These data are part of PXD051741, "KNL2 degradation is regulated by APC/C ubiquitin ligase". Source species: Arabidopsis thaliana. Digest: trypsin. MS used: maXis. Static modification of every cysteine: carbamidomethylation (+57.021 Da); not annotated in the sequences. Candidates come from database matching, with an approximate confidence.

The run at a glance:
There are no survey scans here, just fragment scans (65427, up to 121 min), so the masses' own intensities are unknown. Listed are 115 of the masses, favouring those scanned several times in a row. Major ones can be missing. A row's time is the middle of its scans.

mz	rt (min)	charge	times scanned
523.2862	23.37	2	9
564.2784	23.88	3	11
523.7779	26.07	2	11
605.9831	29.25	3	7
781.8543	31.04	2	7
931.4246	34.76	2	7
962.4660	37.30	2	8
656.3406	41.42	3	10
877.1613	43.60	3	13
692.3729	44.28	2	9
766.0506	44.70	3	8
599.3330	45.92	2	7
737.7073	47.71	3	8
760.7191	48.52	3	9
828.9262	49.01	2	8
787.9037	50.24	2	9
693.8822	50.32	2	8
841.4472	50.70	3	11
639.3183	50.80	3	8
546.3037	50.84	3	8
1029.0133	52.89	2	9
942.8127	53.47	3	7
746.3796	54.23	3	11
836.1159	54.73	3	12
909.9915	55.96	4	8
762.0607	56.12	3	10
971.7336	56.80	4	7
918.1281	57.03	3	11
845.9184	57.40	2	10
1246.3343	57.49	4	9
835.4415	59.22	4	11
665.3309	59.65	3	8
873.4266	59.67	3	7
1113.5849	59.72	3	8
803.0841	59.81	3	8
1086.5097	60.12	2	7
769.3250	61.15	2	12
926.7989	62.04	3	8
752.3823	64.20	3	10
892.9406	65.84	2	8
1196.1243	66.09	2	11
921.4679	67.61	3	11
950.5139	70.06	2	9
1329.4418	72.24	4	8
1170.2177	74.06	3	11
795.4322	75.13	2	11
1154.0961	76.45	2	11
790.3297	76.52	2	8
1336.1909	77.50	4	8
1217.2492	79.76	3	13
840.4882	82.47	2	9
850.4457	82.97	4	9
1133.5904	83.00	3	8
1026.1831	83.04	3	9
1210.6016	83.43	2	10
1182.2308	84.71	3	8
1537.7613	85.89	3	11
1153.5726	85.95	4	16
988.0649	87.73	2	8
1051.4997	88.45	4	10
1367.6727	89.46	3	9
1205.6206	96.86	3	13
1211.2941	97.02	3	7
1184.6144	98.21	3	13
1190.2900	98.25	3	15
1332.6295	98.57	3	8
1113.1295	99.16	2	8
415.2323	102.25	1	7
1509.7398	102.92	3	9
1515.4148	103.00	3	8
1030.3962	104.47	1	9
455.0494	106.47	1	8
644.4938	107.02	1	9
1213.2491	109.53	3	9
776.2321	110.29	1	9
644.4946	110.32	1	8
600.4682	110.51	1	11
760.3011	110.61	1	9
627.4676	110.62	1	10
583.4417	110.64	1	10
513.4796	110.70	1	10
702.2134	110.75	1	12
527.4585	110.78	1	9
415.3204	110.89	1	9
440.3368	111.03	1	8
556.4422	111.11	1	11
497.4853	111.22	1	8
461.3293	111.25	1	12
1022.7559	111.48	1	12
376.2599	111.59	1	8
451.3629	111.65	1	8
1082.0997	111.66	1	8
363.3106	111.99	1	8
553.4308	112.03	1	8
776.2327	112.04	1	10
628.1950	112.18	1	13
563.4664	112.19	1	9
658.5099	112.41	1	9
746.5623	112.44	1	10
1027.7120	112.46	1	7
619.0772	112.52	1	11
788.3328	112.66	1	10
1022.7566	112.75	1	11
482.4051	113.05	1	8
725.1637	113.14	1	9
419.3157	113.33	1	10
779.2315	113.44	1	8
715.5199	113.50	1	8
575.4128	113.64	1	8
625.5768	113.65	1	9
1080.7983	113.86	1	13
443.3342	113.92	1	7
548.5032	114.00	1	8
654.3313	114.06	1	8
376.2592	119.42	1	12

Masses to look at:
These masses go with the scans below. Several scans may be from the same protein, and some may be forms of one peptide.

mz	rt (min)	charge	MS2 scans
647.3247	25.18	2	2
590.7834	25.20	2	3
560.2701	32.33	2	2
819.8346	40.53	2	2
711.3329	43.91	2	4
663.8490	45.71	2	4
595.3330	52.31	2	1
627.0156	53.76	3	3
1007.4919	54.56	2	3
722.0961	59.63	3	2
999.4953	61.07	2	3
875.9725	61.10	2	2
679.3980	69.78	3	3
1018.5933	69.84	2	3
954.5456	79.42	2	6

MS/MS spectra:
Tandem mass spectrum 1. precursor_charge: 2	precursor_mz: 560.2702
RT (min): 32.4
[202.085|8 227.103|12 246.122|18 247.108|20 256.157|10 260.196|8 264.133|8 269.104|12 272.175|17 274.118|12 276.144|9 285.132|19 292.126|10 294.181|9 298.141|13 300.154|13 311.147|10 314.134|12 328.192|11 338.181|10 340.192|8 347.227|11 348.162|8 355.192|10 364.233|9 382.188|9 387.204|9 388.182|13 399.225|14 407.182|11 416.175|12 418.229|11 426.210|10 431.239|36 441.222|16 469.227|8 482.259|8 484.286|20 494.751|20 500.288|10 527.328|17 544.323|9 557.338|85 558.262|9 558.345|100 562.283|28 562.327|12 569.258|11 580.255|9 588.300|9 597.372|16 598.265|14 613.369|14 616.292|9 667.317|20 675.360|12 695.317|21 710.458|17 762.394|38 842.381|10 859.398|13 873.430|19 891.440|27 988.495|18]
Possible sequences:
1) MPESLMHFK (0.99)
From: Elongator complex protein 1 (ELP1, Q9FNA4)
Ion assignments: 294.181 -> y2, 431.239 -> y3, 562.283 -> y4, 675.360 -> y5, 338.181 -> y5^2, 762.394 -> y6, 891.440 -> y7, 988.495 -> y8, 494.751 -> y8^2, 558.262 -> b5, 873.430 -> y7-H2O, 314.134 -> PES internal, 382.188 -> LMH internal, 416.175 -> MHF internal, 695.317 -> PESLMH internal

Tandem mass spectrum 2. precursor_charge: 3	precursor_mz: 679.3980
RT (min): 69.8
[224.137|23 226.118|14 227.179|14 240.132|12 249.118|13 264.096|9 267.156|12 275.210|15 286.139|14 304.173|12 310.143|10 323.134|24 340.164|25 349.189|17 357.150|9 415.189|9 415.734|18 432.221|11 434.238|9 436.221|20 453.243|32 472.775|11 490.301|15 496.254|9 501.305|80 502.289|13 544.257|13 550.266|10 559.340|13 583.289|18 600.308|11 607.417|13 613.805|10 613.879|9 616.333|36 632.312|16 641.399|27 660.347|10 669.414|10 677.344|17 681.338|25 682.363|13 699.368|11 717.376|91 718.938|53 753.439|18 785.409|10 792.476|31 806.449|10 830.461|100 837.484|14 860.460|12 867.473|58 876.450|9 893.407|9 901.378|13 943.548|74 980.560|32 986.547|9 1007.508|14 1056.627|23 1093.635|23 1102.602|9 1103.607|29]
Possible sequences:
1) NPQLFPLGLLLITDPEKK (0.99)
From: Elongator complex protein 1 (ELP1, Q9FNA4)
Ion assignments: 275.210 -> y2, 501.305 -> y4, 616.333 -> y5, 717.376 -> y6, 830.461 -> y7, 415.734 -> y7^2, 943.548 -> y8, 1056.627 -> y9, 613.879 -> y11^2, 718.938 -> y13^2, 792.476 -> y14^2, 340.164 -> b3, 453.243 -> b4, 600.308 -> b5, 867.473 -> b8, 980.560 -> b9, 1093.635 -> b10, 699.368 -> y6-H2O, 323.134 -> b3-NH3, 436.221 -> b4-NH3, 583.289 -> b5-NH3, 226.118 -> PQ internal, 607.417 -> PLGLLL internal

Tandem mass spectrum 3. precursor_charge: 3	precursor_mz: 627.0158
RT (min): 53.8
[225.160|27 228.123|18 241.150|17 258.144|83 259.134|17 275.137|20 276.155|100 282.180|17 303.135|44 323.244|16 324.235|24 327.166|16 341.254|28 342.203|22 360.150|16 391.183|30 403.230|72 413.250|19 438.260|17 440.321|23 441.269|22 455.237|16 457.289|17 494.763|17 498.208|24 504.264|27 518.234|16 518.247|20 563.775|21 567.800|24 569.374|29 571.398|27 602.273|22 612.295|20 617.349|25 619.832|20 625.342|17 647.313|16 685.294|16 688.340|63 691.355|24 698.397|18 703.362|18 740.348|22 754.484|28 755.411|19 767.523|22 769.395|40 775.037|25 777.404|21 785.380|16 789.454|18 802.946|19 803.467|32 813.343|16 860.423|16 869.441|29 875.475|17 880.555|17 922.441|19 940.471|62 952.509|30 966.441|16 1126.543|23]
Possible sequences:
1) KLVVLEAWADHLIDEK (0.99)
From: Elongator complex protein 1 (ELP1, Q9FNA4)
Ion assignments: 276.155 -> y2, 391.183 -> y3, 504.264 -> y4, 617.349 -> y5, 869.441 -> y7, 940.471 -> y8, 1126.543 -> y9, 563.775 -> y9^2, 341.254 -> b3, 440.321 -> b4, 258.144 -> y2-H2O, 259.134 -> y2-NH3, 225.160 -> b2-NH3, 323.244 -> b3-H2O, 342.203 -> VLE internal, 441.269 -> VVLE internal

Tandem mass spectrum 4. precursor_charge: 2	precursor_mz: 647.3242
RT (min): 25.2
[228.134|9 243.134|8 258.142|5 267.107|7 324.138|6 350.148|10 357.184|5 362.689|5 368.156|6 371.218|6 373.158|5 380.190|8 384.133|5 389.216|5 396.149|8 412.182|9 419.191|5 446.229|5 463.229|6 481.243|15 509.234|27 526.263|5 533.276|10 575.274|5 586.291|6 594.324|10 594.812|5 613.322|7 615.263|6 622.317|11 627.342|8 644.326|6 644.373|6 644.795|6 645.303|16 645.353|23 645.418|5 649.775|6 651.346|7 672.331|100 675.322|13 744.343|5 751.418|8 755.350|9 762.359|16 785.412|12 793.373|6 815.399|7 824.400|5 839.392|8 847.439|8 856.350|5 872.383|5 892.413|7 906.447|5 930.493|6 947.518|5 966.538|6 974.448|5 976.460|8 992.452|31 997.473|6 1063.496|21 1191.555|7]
Possible sequences:
1) LEEHIPESPSR (0.99)
From: Elongator complex protein 1 (ELP1, Q9FNA4)
Ion assignments: 446.229 -> y4, 575.274 -> y5, 672.331 -> y6, 785.412 -> y7, 526.263 -> y9^2, 243.134 -> b2, 509.234 -> b4, 622.317 -> b5, 481.243 -> a4, 594.324 -> a5, 380.190 -> EHI internal, 396.149 -> EEH internal

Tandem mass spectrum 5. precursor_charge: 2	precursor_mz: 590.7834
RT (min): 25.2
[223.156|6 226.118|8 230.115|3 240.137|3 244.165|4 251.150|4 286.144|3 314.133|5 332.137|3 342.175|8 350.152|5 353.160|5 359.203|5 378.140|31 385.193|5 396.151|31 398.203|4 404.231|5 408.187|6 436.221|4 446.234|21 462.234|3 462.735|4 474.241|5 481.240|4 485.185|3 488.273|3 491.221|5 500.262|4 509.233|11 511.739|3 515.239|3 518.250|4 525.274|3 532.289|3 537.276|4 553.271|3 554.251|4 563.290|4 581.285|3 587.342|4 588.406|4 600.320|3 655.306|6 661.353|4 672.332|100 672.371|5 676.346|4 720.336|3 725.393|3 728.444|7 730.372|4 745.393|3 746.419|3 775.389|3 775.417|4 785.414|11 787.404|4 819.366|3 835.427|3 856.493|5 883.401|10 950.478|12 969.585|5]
Against scan 4, this peptide measures about 113.08 Da lighter. Shared peaks include that scan's y4, y6 and y7. Moved by the same mass: that scan's b4 to 396.151 (b3 here), b5 to 509.233 (b4 here).
Possible sequences:
1) EEHIPESPSR (0.75)
From: Elongator complex protein 1 (ELP1, Q9FNA4), if the peptide is right
Ion assignments: 359.203 -> y3, 446.234 -> y4, 672.332 -> y6, 785.414 -> y7, 396.151 -> b3, 509.233 -> b4, 342.175 -> y3-NH3, 655.306 -> y6-NH3, 378.140 -> b3-H2O, 491.221 -> b4-H2O, 481.240 -> a4, 223.156 -> HI-CO internal, 251.150 -> HI internal, 314.133 -> PES internal

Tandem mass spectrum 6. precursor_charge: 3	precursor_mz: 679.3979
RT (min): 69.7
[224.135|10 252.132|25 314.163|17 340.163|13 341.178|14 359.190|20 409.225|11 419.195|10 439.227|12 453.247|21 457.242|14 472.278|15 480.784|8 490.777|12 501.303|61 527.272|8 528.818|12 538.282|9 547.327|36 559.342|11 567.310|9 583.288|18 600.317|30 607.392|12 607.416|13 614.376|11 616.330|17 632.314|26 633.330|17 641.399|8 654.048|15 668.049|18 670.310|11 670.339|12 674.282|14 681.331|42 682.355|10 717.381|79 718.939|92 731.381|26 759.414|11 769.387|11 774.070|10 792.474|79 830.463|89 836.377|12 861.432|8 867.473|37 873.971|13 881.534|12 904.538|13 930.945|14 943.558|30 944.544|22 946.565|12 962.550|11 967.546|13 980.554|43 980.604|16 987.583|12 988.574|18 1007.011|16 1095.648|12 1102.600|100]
Same precursor as scan 2 and at about the same time. The peaks in common include scan 2's b9, y4, y5, y6, y7, y8, y13^2 and y14^2.
Possible sequences:
1) NPQLFPLGLLLITDPEKK (0.95)
From: Elongator complex protein 1 (ELP1, Q9FNA4)
Ion assignments: 501.303 -> y4, 616.330 -> y5, 717.381 -> y6, 359.190 -> y6^2, 830.463 -> y7, 943.558 -> y8, 472.278 -> y8^2, 528.818 -> y9^2, 718.939 -> y13^2, 792.474 -> y14^2, 340.163 -> b3, 453.247 -> b4, 600.317 -> b5, 867.473 -> b8, 980.554 -> b9, 904.538 -> y16-NH3^2, 583.288 -> b5-NH3, 962.550 -> b9-H2O, 607.416 -> PLGLLL internal

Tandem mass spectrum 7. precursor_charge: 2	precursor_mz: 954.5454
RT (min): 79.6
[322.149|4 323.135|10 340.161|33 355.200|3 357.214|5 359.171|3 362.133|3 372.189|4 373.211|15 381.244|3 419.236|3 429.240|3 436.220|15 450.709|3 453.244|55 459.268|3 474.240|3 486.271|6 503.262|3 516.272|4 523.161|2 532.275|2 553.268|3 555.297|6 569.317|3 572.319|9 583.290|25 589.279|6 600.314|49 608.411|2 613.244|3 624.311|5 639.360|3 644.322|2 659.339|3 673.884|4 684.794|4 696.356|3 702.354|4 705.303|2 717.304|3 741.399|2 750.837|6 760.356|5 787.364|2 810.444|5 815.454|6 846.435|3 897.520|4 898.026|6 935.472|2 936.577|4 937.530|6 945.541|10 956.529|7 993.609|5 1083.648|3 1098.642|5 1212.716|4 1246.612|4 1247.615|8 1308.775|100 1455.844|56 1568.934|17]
Relative to scan 6, the neutral mass is about 128.10 Da lighter. The peaks in common include that scan's b3, b4 and b5. Moved by the same mass: scan 6's y4 to 373.211 (y3 here), y6 to 589.279 (y5 here), y7 to 702.354 (y6 here), y8 to 815.454 (y7 here).
Possible sequences:
1) NPQLFPLGLLLITDPEK (0.99)
From: Elongator complex protein 1 (ELP1, Q9FNA4)
Ion assignments: 373.211 -> y3, 589.279 -> y5, 702.354 -> y6, 815.454 -> y7, 1098.642 -> y10, 1308.775 -> y12, 1455.844 -> y13, 1568.934 -> y14, 897.520 -> y16^2, 340.161 -> b3, 453.244 -> b4, 600.314 -> b5, 810.444 -> b7, 355.200 -> y3-H2O, 322.149 -> b3-H2O, 323.135 -> b3-NH3, 436.220 -> b4-NH3, 583.290 -> b5-NH3, 572.319 -> a5, 945.541 -> precursor-H2O^2, 486.271 -> PQLF internal, 898.026 -> y16^2 M+1

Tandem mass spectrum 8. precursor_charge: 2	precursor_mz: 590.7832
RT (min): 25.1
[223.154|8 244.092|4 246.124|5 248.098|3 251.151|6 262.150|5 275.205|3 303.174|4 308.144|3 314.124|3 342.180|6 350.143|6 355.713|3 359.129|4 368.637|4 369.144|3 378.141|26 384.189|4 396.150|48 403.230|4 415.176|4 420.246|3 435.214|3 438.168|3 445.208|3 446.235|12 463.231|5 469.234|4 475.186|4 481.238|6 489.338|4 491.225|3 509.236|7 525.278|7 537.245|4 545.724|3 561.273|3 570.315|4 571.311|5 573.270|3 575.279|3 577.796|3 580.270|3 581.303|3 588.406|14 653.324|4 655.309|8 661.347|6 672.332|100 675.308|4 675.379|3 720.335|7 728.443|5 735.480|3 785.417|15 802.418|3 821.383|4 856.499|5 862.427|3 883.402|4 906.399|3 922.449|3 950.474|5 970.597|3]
Relative to scan 4, this peptide measures about 113.08 Da lighter. Shared peaks include scan 4's y4, y5, y6 and y7. Moved by the same mass: scan 4's b4 to 396.150 (b3 here), b5 to 509.236 (b4 here).
Possible sequences:
1) EEHIPESPSR (0.99)
From: Elongator complex protein 1 (ELP1, Q9FNA4)
Ion assignments: 262.150 -> y2, 446.235 -> y4, 575.279 -> y5, 672.332 -> y6, 785.417 -> y7, 396.150 -> b3, 509.236 -> b4, 342.180 -> y3-NH3, 655.309 -> y6-NH3, 378.141 -> b3-H2O, 491.225 -> b4-H2O, 481.238 -> a4, 223.154 -> HI-CO internal, 251.151 -> HI internal

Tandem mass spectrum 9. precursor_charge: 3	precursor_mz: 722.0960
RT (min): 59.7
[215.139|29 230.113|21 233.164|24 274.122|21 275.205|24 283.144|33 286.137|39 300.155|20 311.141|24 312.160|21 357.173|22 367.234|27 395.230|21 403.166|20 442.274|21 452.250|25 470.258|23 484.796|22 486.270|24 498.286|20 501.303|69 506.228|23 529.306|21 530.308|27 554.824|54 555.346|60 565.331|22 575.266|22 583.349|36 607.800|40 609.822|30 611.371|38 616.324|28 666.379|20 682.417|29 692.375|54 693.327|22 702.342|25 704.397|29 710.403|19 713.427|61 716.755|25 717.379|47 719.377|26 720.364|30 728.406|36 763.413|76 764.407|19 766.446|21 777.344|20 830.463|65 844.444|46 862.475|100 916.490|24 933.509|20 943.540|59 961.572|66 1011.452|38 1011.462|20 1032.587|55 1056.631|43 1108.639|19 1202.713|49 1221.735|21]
Compared with scan 2, the neutral mass is about 128.09 Da heavier. Shared peaks include that scan's y2, y4, y5, y6, y7, y8 and y9. Moved by the same mass: scan 2's b5 to 728.406 (b6 here), b9 to 1108.639 (b10 here), b10 to 1221.735 (b11 here).
Possible sequences:
1) KNPQLFPLGLLLITDPEKK (0.99)
From: Elongator complex protein 1 (ELP1, Q9FNA4)
Ion assignments: 275.205 -> y2, 501.303 -> y4, 616.324 -> y5, 717.379 -> y6, 830.463 -> y7, 943.540 -> y8, 1056.631 -> y9, 961.572 -> y17^2, 728.406 -> b6, 498.286 -> b9^2, 1108.639 -> b10, 554.824 -> b10^2, 1221.735 -> b11, 611.371 -> b11^2, 300.155 -> y5-NH3^2, 710.403 -> b6-H2O, 486.270 -> PQLF internal

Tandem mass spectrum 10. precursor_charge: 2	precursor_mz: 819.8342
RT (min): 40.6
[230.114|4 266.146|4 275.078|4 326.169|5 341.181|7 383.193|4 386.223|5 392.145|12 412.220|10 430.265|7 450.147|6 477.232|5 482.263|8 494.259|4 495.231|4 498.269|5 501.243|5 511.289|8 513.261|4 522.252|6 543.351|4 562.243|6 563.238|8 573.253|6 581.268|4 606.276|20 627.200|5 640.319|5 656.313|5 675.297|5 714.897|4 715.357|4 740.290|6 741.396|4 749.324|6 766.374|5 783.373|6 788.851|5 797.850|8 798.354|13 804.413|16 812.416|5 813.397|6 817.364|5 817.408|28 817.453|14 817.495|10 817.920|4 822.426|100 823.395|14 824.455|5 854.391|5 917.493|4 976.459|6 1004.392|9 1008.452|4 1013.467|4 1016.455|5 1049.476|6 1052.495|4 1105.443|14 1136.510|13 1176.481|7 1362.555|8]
Possible sequences:
1) FEDAATTYLCCCK (0.90)
From: Elongator complex protein 1 (ELP1, Q9FNA4)
Ion assignments: 627.200 -> y4, 740.290 -> y5, 1004.392 -> y7, 1105.443 -> y8, 1176.481 -> y9, 1362.555 -> y11, 392.145 -> b3, 450.147 -> y3-NH3

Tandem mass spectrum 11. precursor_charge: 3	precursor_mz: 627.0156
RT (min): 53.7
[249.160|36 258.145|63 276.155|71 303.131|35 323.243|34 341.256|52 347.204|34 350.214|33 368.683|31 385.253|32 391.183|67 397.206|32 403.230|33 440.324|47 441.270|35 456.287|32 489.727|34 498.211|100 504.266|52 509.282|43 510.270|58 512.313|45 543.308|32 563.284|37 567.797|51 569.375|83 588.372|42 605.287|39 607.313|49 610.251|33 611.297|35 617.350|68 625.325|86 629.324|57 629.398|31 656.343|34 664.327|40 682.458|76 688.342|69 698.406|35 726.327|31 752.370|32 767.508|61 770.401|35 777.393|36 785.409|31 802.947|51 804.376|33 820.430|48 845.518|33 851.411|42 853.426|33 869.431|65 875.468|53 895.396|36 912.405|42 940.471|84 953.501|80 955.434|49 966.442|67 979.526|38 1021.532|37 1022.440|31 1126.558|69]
The same precursor as scan 3 and at about the same time. The peaks in common include that scan's b4, y2, y3, y4, y5, y7, y8 and y9.
Possible sequences:
1) KLVVLEAWADHLIDEK (0.99)
From: Elongator complex protein 1 (ELP1, Q9FNA4)
Ion assignments: 276.155 -> y2, 391.183 -> y3, 504.266 -> y4, 617.350 -> y5, 869.431 -> y7, 940.471 -> y8, 1126.558 -> y9, 341.256 -> b3, 440.324 -> b4, 682.458 -> b6, 258.145 -> y2-H2O, 323.243 -> b3-H2O, 441.270 -> VVLE internal

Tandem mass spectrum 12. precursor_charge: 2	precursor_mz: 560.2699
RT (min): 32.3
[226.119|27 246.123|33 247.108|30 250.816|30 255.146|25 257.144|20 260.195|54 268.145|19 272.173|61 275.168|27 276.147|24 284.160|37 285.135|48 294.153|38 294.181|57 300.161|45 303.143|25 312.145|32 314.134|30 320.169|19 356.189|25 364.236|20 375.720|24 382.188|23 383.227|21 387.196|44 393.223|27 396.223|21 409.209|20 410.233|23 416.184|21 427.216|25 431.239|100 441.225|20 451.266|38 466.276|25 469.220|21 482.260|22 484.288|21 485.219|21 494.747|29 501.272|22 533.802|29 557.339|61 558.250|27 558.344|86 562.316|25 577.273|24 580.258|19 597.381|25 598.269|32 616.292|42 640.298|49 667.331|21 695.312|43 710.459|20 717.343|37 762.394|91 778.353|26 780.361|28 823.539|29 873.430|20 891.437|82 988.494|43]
Same precursor as scan 1 and at about the same time. Recurring here: that scan's b5, y2, y3, y6, y7, y8 and y8^2.
Possible sequences:
1) MPESLMHFK (0.99)
From: Elongator complex protein 1 (ELP1, Q9FNA4)
Ion assignments: 294.181 -> y2, 431.239 -> y3, 762.394 -> y6, 891.437 -> y7, 988.494 -> y8, 494.747 -> y8^2, 558.250 -> b5, 873.430 -> y7-H2O, 314.134 -> PES internal, 382.188 -> LMH internal, 427.216 -> PESL internal, 469.220 -> SLMH internal, 695.312 -> PESLMH internal

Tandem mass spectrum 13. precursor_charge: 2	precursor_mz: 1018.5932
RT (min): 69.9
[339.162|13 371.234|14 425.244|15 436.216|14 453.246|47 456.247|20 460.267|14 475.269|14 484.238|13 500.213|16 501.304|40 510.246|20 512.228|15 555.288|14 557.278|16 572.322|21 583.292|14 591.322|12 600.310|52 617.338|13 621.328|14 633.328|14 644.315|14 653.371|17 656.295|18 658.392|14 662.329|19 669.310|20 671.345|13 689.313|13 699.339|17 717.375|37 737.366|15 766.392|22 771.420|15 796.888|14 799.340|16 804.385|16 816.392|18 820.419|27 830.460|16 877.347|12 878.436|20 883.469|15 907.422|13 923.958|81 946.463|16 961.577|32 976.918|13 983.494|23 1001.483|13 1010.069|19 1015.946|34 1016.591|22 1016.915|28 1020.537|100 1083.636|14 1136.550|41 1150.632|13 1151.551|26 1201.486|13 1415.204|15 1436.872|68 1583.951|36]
The same neutral mass as scan 6, in a different charge state and at about the same time. Recurring here: scan 6's b4, b5, y4, y6 and y7.
Possible sequences:
1) NPQLFPLGLLLITDPEKK (0.90)
From: Elongator complex protein 1 (ELP1, Q9FNA4)
Ion assignments: 501.304 -> y4, 717.375 -> y6, 830.460 -> y7, 1436.872 -> y13, 1583.951 -> y14, 961.577 -> y17^2, 453.246 -> b4, 600.310 -> b5, 436.216 -> b4-NH3, 583.292 -> b5-NH3, 572.322 -> a5, 1010.069 -> precursor-NH3^2

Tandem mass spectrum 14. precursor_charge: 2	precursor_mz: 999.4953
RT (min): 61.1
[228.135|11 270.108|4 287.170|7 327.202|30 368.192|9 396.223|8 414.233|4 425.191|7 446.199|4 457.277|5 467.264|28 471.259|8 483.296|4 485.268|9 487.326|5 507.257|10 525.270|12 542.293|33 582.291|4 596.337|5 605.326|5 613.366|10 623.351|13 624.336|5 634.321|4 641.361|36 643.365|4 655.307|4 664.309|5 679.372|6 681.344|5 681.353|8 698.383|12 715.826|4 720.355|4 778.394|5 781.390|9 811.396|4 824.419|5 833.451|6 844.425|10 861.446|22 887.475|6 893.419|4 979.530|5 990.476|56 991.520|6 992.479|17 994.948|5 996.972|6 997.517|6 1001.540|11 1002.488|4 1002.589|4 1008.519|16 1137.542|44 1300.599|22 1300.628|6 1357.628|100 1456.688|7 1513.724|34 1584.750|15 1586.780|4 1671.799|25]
Possible sequences:
1) NIVSAGVGYFPDCMNLIK (0.99)
From: Elongator complex protein 1 (ELP1, Q9FNA4)
Ion assignments: 487.326 -> y4, 778.394 -> y6, 893.419 -> y7, 990.476 -> y8, 1137.542 -> y9, 1300.599 -> y10, 1357.628 -> y11, 1456.688 -> y12, 1513.724 -> y13, 1584.750 -> y14, 1671.799 -> y15, 228.135 -> b2, 327.202 -> b3, 414.233 -> b4, 485.268 -> b5, 542.293 -> b6, 641.361 -> b7, 698.383 -> b8, 861.446 -> b9, 1008.519 -> b10, 396.223 -> b4-H2O, 467.264 -> b5-H2O, 525.270 -> b6-NH3, 623.351 -> b7-H2O, 624.336 -> b7-NH3, 681.353 -> b8-NH3, 844.425 -> b9-NH3, 457.277 -> a5, 613.366 -> a7, 833.451 -> a9

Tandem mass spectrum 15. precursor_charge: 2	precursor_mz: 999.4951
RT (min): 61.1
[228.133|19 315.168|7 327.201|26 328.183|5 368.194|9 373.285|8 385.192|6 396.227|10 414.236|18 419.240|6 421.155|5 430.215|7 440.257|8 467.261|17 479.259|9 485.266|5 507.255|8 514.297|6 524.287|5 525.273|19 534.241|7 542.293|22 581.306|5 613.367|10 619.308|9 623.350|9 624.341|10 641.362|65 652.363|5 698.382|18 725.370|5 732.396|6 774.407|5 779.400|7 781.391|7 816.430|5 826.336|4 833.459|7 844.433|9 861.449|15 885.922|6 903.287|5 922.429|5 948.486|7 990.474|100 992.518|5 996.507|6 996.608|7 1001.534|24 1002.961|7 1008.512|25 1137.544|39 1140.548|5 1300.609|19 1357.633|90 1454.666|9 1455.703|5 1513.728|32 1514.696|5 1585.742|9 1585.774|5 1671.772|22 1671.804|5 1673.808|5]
The same precursor as scan 14 and at about the same time. Recurring here: scan 14's b9, b10, y8, y9, y10, y11, y13 and y15.
Possible sequences:
1) NIVSAGVGYFPDCMNLIK (0.99)
From: Elongator complex protein 1 (ELP1, Q9FNA4)
Ion assignments: 373.285 -> y3, 990.474 -> y8, 1137.544 -> y9, 1300.609 -> y10, 1357.633 -> y11, 1513.728 -> y13, 1671.772 -> y15, 885.922 -> y16^2, 228.133 -> b2, 327.201 -> b3, 414.236 -> b4, 485.266 -> b5, 542.293 -> b6, 641.362 -> b7, 698.382 -> b8, 861.449 -> b9, 1008.512 -> b10, 396.227 -> b4-H2O, 467.261 -> b5-H2O, 524.287 -> b6-H2O, 525.273 -> b6-NH3, 623.350 -> b7-H2O, 624.341 -> b7-NH3, 844.433 -> b9-NH3, 514.297 -> a6, 613.367 -> a7, 315.168 -> VSAG internal

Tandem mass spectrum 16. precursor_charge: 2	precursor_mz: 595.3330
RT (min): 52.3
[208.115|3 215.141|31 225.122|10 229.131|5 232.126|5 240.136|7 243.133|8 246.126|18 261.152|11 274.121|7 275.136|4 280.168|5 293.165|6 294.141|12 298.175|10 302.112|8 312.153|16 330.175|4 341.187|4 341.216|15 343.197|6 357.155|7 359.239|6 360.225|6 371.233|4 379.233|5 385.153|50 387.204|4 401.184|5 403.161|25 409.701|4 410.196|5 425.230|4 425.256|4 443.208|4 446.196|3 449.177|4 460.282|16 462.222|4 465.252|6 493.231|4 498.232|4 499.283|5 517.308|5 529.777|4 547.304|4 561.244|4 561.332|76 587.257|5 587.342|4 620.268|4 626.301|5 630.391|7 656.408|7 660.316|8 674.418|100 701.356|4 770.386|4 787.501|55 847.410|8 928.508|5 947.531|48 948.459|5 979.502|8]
Possible sequences:
1) ELCILTTLAR (0.99)
From: Elongator complex protein 1 (ELP1, Q9FNA4)
Ion assignments: 359.239 -> y3, 460.282 -> y4, 561.332 -> y5, 674.418 -> y6, 787.501 -> y7, 947.531 -> y8, 243.133 -> b2, 403.161 -> b3, 229.131 -> y2-NH3, 656.408 -> y6-H2O, 225.122 -> b2-H2O, 385.153 -> b3-H2O, 498.232 -> b4-H2O, 215.141 -> a2, 246.126 -> LC-CO internal, 274.121 -> LC internal, 387.204 -> LCI internal

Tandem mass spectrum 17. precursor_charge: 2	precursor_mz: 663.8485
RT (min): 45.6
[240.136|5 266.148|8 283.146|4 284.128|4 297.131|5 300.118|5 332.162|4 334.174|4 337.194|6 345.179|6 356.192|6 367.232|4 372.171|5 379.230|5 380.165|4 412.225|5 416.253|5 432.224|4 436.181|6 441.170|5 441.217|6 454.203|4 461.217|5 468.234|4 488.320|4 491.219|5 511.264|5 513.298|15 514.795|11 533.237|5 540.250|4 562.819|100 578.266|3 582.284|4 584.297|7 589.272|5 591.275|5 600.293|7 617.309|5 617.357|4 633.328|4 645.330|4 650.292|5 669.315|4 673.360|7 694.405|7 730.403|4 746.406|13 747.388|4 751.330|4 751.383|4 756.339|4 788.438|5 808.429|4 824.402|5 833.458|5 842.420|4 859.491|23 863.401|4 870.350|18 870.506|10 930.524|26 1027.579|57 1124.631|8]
Possible sequences:
1) SDPPAIEESLLR (0.99)
From: Elongator complex protein 1 (ELP1, Q9FNA4)
Ion assignments: 488.320 -> y4, 617.357 -> y5, 746.406 -> y6, 859.491 -> y7, 930.524 -> y8, 1027.579 -> y9, 1124.631 -> y10, 562.819 -> y10^2, 300.118 -> b3, 266.148 -> PPA internal

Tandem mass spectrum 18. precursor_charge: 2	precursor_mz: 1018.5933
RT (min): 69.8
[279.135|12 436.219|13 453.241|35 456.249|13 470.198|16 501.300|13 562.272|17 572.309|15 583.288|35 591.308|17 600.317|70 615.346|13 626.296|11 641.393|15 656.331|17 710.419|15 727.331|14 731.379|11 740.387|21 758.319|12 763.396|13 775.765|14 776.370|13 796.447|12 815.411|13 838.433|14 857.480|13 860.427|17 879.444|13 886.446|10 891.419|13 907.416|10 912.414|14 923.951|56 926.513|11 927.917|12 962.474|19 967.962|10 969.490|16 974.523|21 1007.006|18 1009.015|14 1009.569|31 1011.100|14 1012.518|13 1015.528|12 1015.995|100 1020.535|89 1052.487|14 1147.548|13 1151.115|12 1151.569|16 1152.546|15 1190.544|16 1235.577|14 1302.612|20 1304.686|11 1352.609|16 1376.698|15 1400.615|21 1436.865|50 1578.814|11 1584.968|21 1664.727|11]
Same neutral mass as scan 2, at another charge and at about the same time. Recurring here: that scan's b4, b5 and y4.
Possible sequences:
1) NPQLFPLGLLLITDPEKK (0.60)
From: Elongator complex protein 1 (ELP1, Q9FNA4), if the peptide is right
Ion assignments: 501.300 -> y4, 1436.865 -> y13, 453.241 -> b4, 600.317 -> b5, 926.513 -> y8-NH3, 710.419 -> y13-NH3^2, 436.219 -> b4-NH3, 583.288 -> b5-NH3, 1009.569 -> precursor-H2O^2
Apparently also in the isolation window: VSPGDAELLSGFEVGDWVR (2+), giving 731.379 -> y6, 860.427 -> y7, 969.490 -> b10, 1302.612 -> b13

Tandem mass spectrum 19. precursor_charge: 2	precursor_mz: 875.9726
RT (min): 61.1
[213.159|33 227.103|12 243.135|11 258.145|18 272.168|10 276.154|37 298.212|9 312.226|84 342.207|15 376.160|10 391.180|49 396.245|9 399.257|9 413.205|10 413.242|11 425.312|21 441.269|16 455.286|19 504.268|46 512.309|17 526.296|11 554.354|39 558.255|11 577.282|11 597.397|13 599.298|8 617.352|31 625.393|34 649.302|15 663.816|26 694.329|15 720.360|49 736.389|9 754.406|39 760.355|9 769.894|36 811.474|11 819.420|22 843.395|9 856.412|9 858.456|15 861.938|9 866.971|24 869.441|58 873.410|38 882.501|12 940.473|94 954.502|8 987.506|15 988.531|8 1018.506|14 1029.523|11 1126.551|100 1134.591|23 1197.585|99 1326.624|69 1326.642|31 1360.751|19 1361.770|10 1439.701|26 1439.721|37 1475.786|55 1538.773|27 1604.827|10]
Against scan 11, this peptide measures about 128.09 Da lighter. Recurring here: that scan's y2, y3, y4, y5, y7, y8 and y9. Moved by the same mass: scan 11's b3 to 213.159 (b2 here), b4 to 312.226 (b3 here), b6 to 554.354 (b5 here).
Possible sequences:
1) LVVLEAWADHLIDEK (0.99)
From: Elongator complex protein 1 (ELP1, Q9FNA4)
Ion assignments: 276.154 -> y2, 391.180 -> y3, 504.268 -> y4, 617.352 -> y5, 754.406 -> y6, 869.441 -> y7, 940.473 -> y8, 1126.551 -> y9, 1197.585 -> y10, 599.298 -> y10^2, 1326.624 -> y11, 663.816 -> y11^2, 1439.721 -> y12, 720.360 -> y12^2, 1538.773 -> y13, 769.894 -> y13^2, 819.420 -> y14^2, 213.159 -> b2, 312.226 -> b3, 425.312 -> b4, 554.354 -> b5, 625.393 -> b6, 811.474 -> b7, 882.501 -> b8, 1134.591 -> b10, 1360.751 -> b12, 1475.786 -> b13, 1604.827 -> b14, 258.145 -> y2-H2O, 736.389 -> y6-H2O, 597.397 -> a6, 866.971 -> precursor-H2O^2, 243.135 -> LE internal, 441.269 -> VVLE internal

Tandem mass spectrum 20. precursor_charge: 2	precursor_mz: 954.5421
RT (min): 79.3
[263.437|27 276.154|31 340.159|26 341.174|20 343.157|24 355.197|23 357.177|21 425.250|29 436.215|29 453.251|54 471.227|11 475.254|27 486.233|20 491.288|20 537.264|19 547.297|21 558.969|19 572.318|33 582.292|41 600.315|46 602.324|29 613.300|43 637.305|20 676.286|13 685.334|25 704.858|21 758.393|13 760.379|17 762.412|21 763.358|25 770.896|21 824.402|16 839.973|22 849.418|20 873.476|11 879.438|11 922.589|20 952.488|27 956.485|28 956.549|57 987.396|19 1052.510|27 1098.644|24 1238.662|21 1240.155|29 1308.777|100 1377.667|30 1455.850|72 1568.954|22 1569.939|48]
Same precursor as scan 7 and at about the same time. Shared peaks include that scan's b3, b4, b5, y10, y12, y13 and y14.
Possible sequences:
1) NPQLFPLGLLLITDPEK (0.90)
From: Elongator complex protein 1 (ELP1, Q9FNA4)
Ion assignments: 276.154 -> y2, 1098.644 -> y10, 1308.777 -> y12, 1455.850 -> y13, 1568.954 -> y14, 340.159 -> b3, 453.251 -> b4, 600.315 -> b5, 355.197 -> y3-H2O, 685.334 -> y6-NH3, 436.215 -> b4-NH3, 582.292 -> b5-H2O, 425.250 -> a4, 572.318 -> a5

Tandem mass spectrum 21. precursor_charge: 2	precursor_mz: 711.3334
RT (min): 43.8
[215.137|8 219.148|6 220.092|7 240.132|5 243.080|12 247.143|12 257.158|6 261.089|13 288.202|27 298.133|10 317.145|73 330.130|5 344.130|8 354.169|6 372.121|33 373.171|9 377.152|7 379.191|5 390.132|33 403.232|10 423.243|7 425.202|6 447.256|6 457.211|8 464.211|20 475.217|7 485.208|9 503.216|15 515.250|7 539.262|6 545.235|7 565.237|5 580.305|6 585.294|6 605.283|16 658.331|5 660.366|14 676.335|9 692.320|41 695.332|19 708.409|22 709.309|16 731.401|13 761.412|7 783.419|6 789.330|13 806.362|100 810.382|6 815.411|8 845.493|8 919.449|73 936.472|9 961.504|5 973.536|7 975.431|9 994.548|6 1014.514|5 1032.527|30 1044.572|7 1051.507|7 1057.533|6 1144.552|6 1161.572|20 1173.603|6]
Possible sequences:
1) EMELLNSSDDIR (0.99)
From: Elongator complex protein 1 (ELP1, Q9FNA4)
Ion assignments: 288.202 -> y2, 403.232 -> y3, 605.283 -> y5, 692.320 -> y6, 806.362 -> y7, 919.449 -> y8, 1032.527 -> y9, 1161.572 -> y10, 261.089 -> b2, 390.132 -> b3, 503.216 -> b4, 789.330 -> y7-NH3, 1014.514 -> y9-H2O, 1144.552 -> y10-NH3, 243.080 -> b2-H2O, 372.121 -> b3-H2O, 485.208 -> b4-H2O, 475.217 -> a4

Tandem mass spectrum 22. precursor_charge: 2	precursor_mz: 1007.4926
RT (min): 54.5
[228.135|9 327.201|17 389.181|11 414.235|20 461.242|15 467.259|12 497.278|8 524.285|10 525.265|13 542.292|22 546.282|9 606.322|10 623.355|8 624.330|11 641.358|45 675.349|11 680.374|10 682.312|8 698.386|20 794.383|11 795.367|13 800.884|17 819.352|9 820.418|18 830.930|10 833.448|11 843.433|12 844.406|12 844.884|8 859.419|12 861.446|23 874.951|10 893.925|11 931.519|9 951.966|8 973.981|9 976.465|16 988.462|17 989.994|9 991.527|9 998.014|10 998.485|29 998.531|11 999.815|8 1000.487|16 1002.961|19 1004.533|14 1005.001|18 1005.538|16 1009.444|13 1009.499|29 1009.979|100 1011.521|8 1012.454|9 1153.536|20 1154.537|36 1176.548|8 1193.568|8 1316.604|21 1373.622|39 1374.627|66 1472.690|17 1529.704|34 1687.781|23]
Relative to scan 14, the neutral mass is about 15.99 Da heavier. Recurring here: that scan's b2, b3, b4, b6, b7, b8 and b9. Shifted by that mass: that scan's y6 to 794.383, y9 to 1153.536, y10 to 1316.604, y11 to 1373.622, y12 to 1472.690.
Possible sequences:
1) NIVSAGVGYFPDCM(+15.99)NLIK (0.99)
From: Elongator complex protein 1 (ELP1, Q9FNA4)
Ion assignments: 794.383 -> y6, 1153.536 -> y9, 1316.604 -> y10, 1373.622 -> y11, 1472.690 -> y12, 1529.704 -> y13, 800.884 -> y14^2, 1687.781 -> y15, 844.406 -> y15^2, 893.925 -> y16^2, 228.135 -> b2, 327.201 -> b3, 414.235 -> b4, 542.292 -> b6, 641.358 -> b7, 698.386 -> b8, 861.446 -> b9, 988.462 -> y8-H2O, 467.259 -> b5-H2O, 524.285 -> b6-H2O, 525.265 -> b6-NH3, 623.355 -> b7-H2O, 624.330 -> b7-NH3, 680.374 -> b8-H2O, 843.433 -> b9-H2O, 833.448 -> a9, 998.485 -> precursor-H2O^2, 1374.627 -> y11 M+1

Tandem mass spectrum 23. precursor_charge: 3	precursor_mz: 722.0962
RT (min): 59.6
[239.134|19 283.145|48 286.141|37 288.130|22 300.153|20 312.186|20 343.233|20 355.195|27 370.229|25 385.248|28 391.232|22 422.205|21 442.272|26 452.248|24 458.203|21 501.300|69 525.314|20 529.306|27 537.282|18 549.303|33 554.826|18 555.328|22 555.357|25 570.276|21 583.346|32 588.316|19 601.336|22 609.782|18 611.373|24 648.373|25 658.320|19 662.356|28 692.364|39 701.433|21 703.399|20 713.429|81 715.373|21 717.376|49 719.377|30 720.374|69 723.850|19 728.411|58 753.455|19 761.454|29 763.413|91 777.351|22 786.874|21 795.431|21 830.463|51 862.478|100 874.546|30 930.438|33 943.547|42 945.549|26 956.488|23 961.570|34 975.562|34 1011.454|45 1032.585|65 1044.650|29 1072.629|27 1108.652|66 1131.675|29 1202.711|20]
Same precursor as scan 9 and at about the same time. Recurring here: that scan's b10, b10^2, b11^2, y4, y6, y7, y8 and y17^2.
Possible sequences:
1) KNPQLFPLGLLLITDPEKK (0.90)
From: Elongator complex protein 1 (ELP1, Q9FNA4)
Ion assignments: 501.300 -> y4, 717.376 -> y6, 830.463 -> y7, 943.547 -> y8, 961.570 -> y17^2, 728.411 -> b6, 1108.652 -> b10, 554.826 -> b10^2, 611.373 -> b11^2, 945.549 -> b17^2, 300.153 -> y5-NH3^2, 355.195 -> PEK internal, 555.328 -> b10^2 M+1

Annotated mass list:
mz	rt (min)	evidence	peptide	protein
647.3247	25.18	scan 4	LEEHIPESPSR	ELP1
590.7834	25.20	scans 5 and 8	EEHIPESPSR	ELP1
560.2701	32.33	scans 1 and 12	MPESLMHFK	ELP1
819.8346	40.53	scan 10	FEDAATTYLCCCK	ELP1
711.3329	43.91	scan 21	EMELLNSSDDIR	ELP1
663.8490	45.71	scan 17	SDPPAIEESLLR	ELP1
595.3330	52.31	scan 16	ELCILTTLAR	ELP1
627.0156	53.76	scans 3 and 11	KLVVLEAWADHLIDEK	ELP1
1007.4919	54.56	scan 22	NIVSAGVGYFPDCM(+15.99)NLIK	ELP1
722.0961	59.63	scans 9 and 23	KNPQLFPLGLLLITDPEKK	ELP1
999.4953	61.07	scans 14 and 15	NIVSAGVGYFPDCMNLIK	ELP1
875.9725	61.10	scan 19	LVVLEAWADHLIDEK	ELP1
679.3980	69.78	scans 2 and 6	NPQLFPLGLLLITDPEKK	ELP1
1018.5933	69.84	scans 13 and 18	NPQLFPLGLLLITDPEKK	ELP1
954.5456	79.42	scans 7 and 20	NPQLFPLGLLLITDPEK	ELP1

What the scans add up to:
- Scans 1, 2, 3, 4, 6, 7, 8, 9, 10, 11, 12, 13, 14, 15, 16, 17, 19, 20, 21, 22 and 23: 13 peptides of Elongator complex protein 1 (ELP1, Q9FNA4). These scans cover residues 817-849, 855-866, 926-934, 948-999 and 1001-1013 of its 1319 residues. Scans 5 and 18 may belong here too.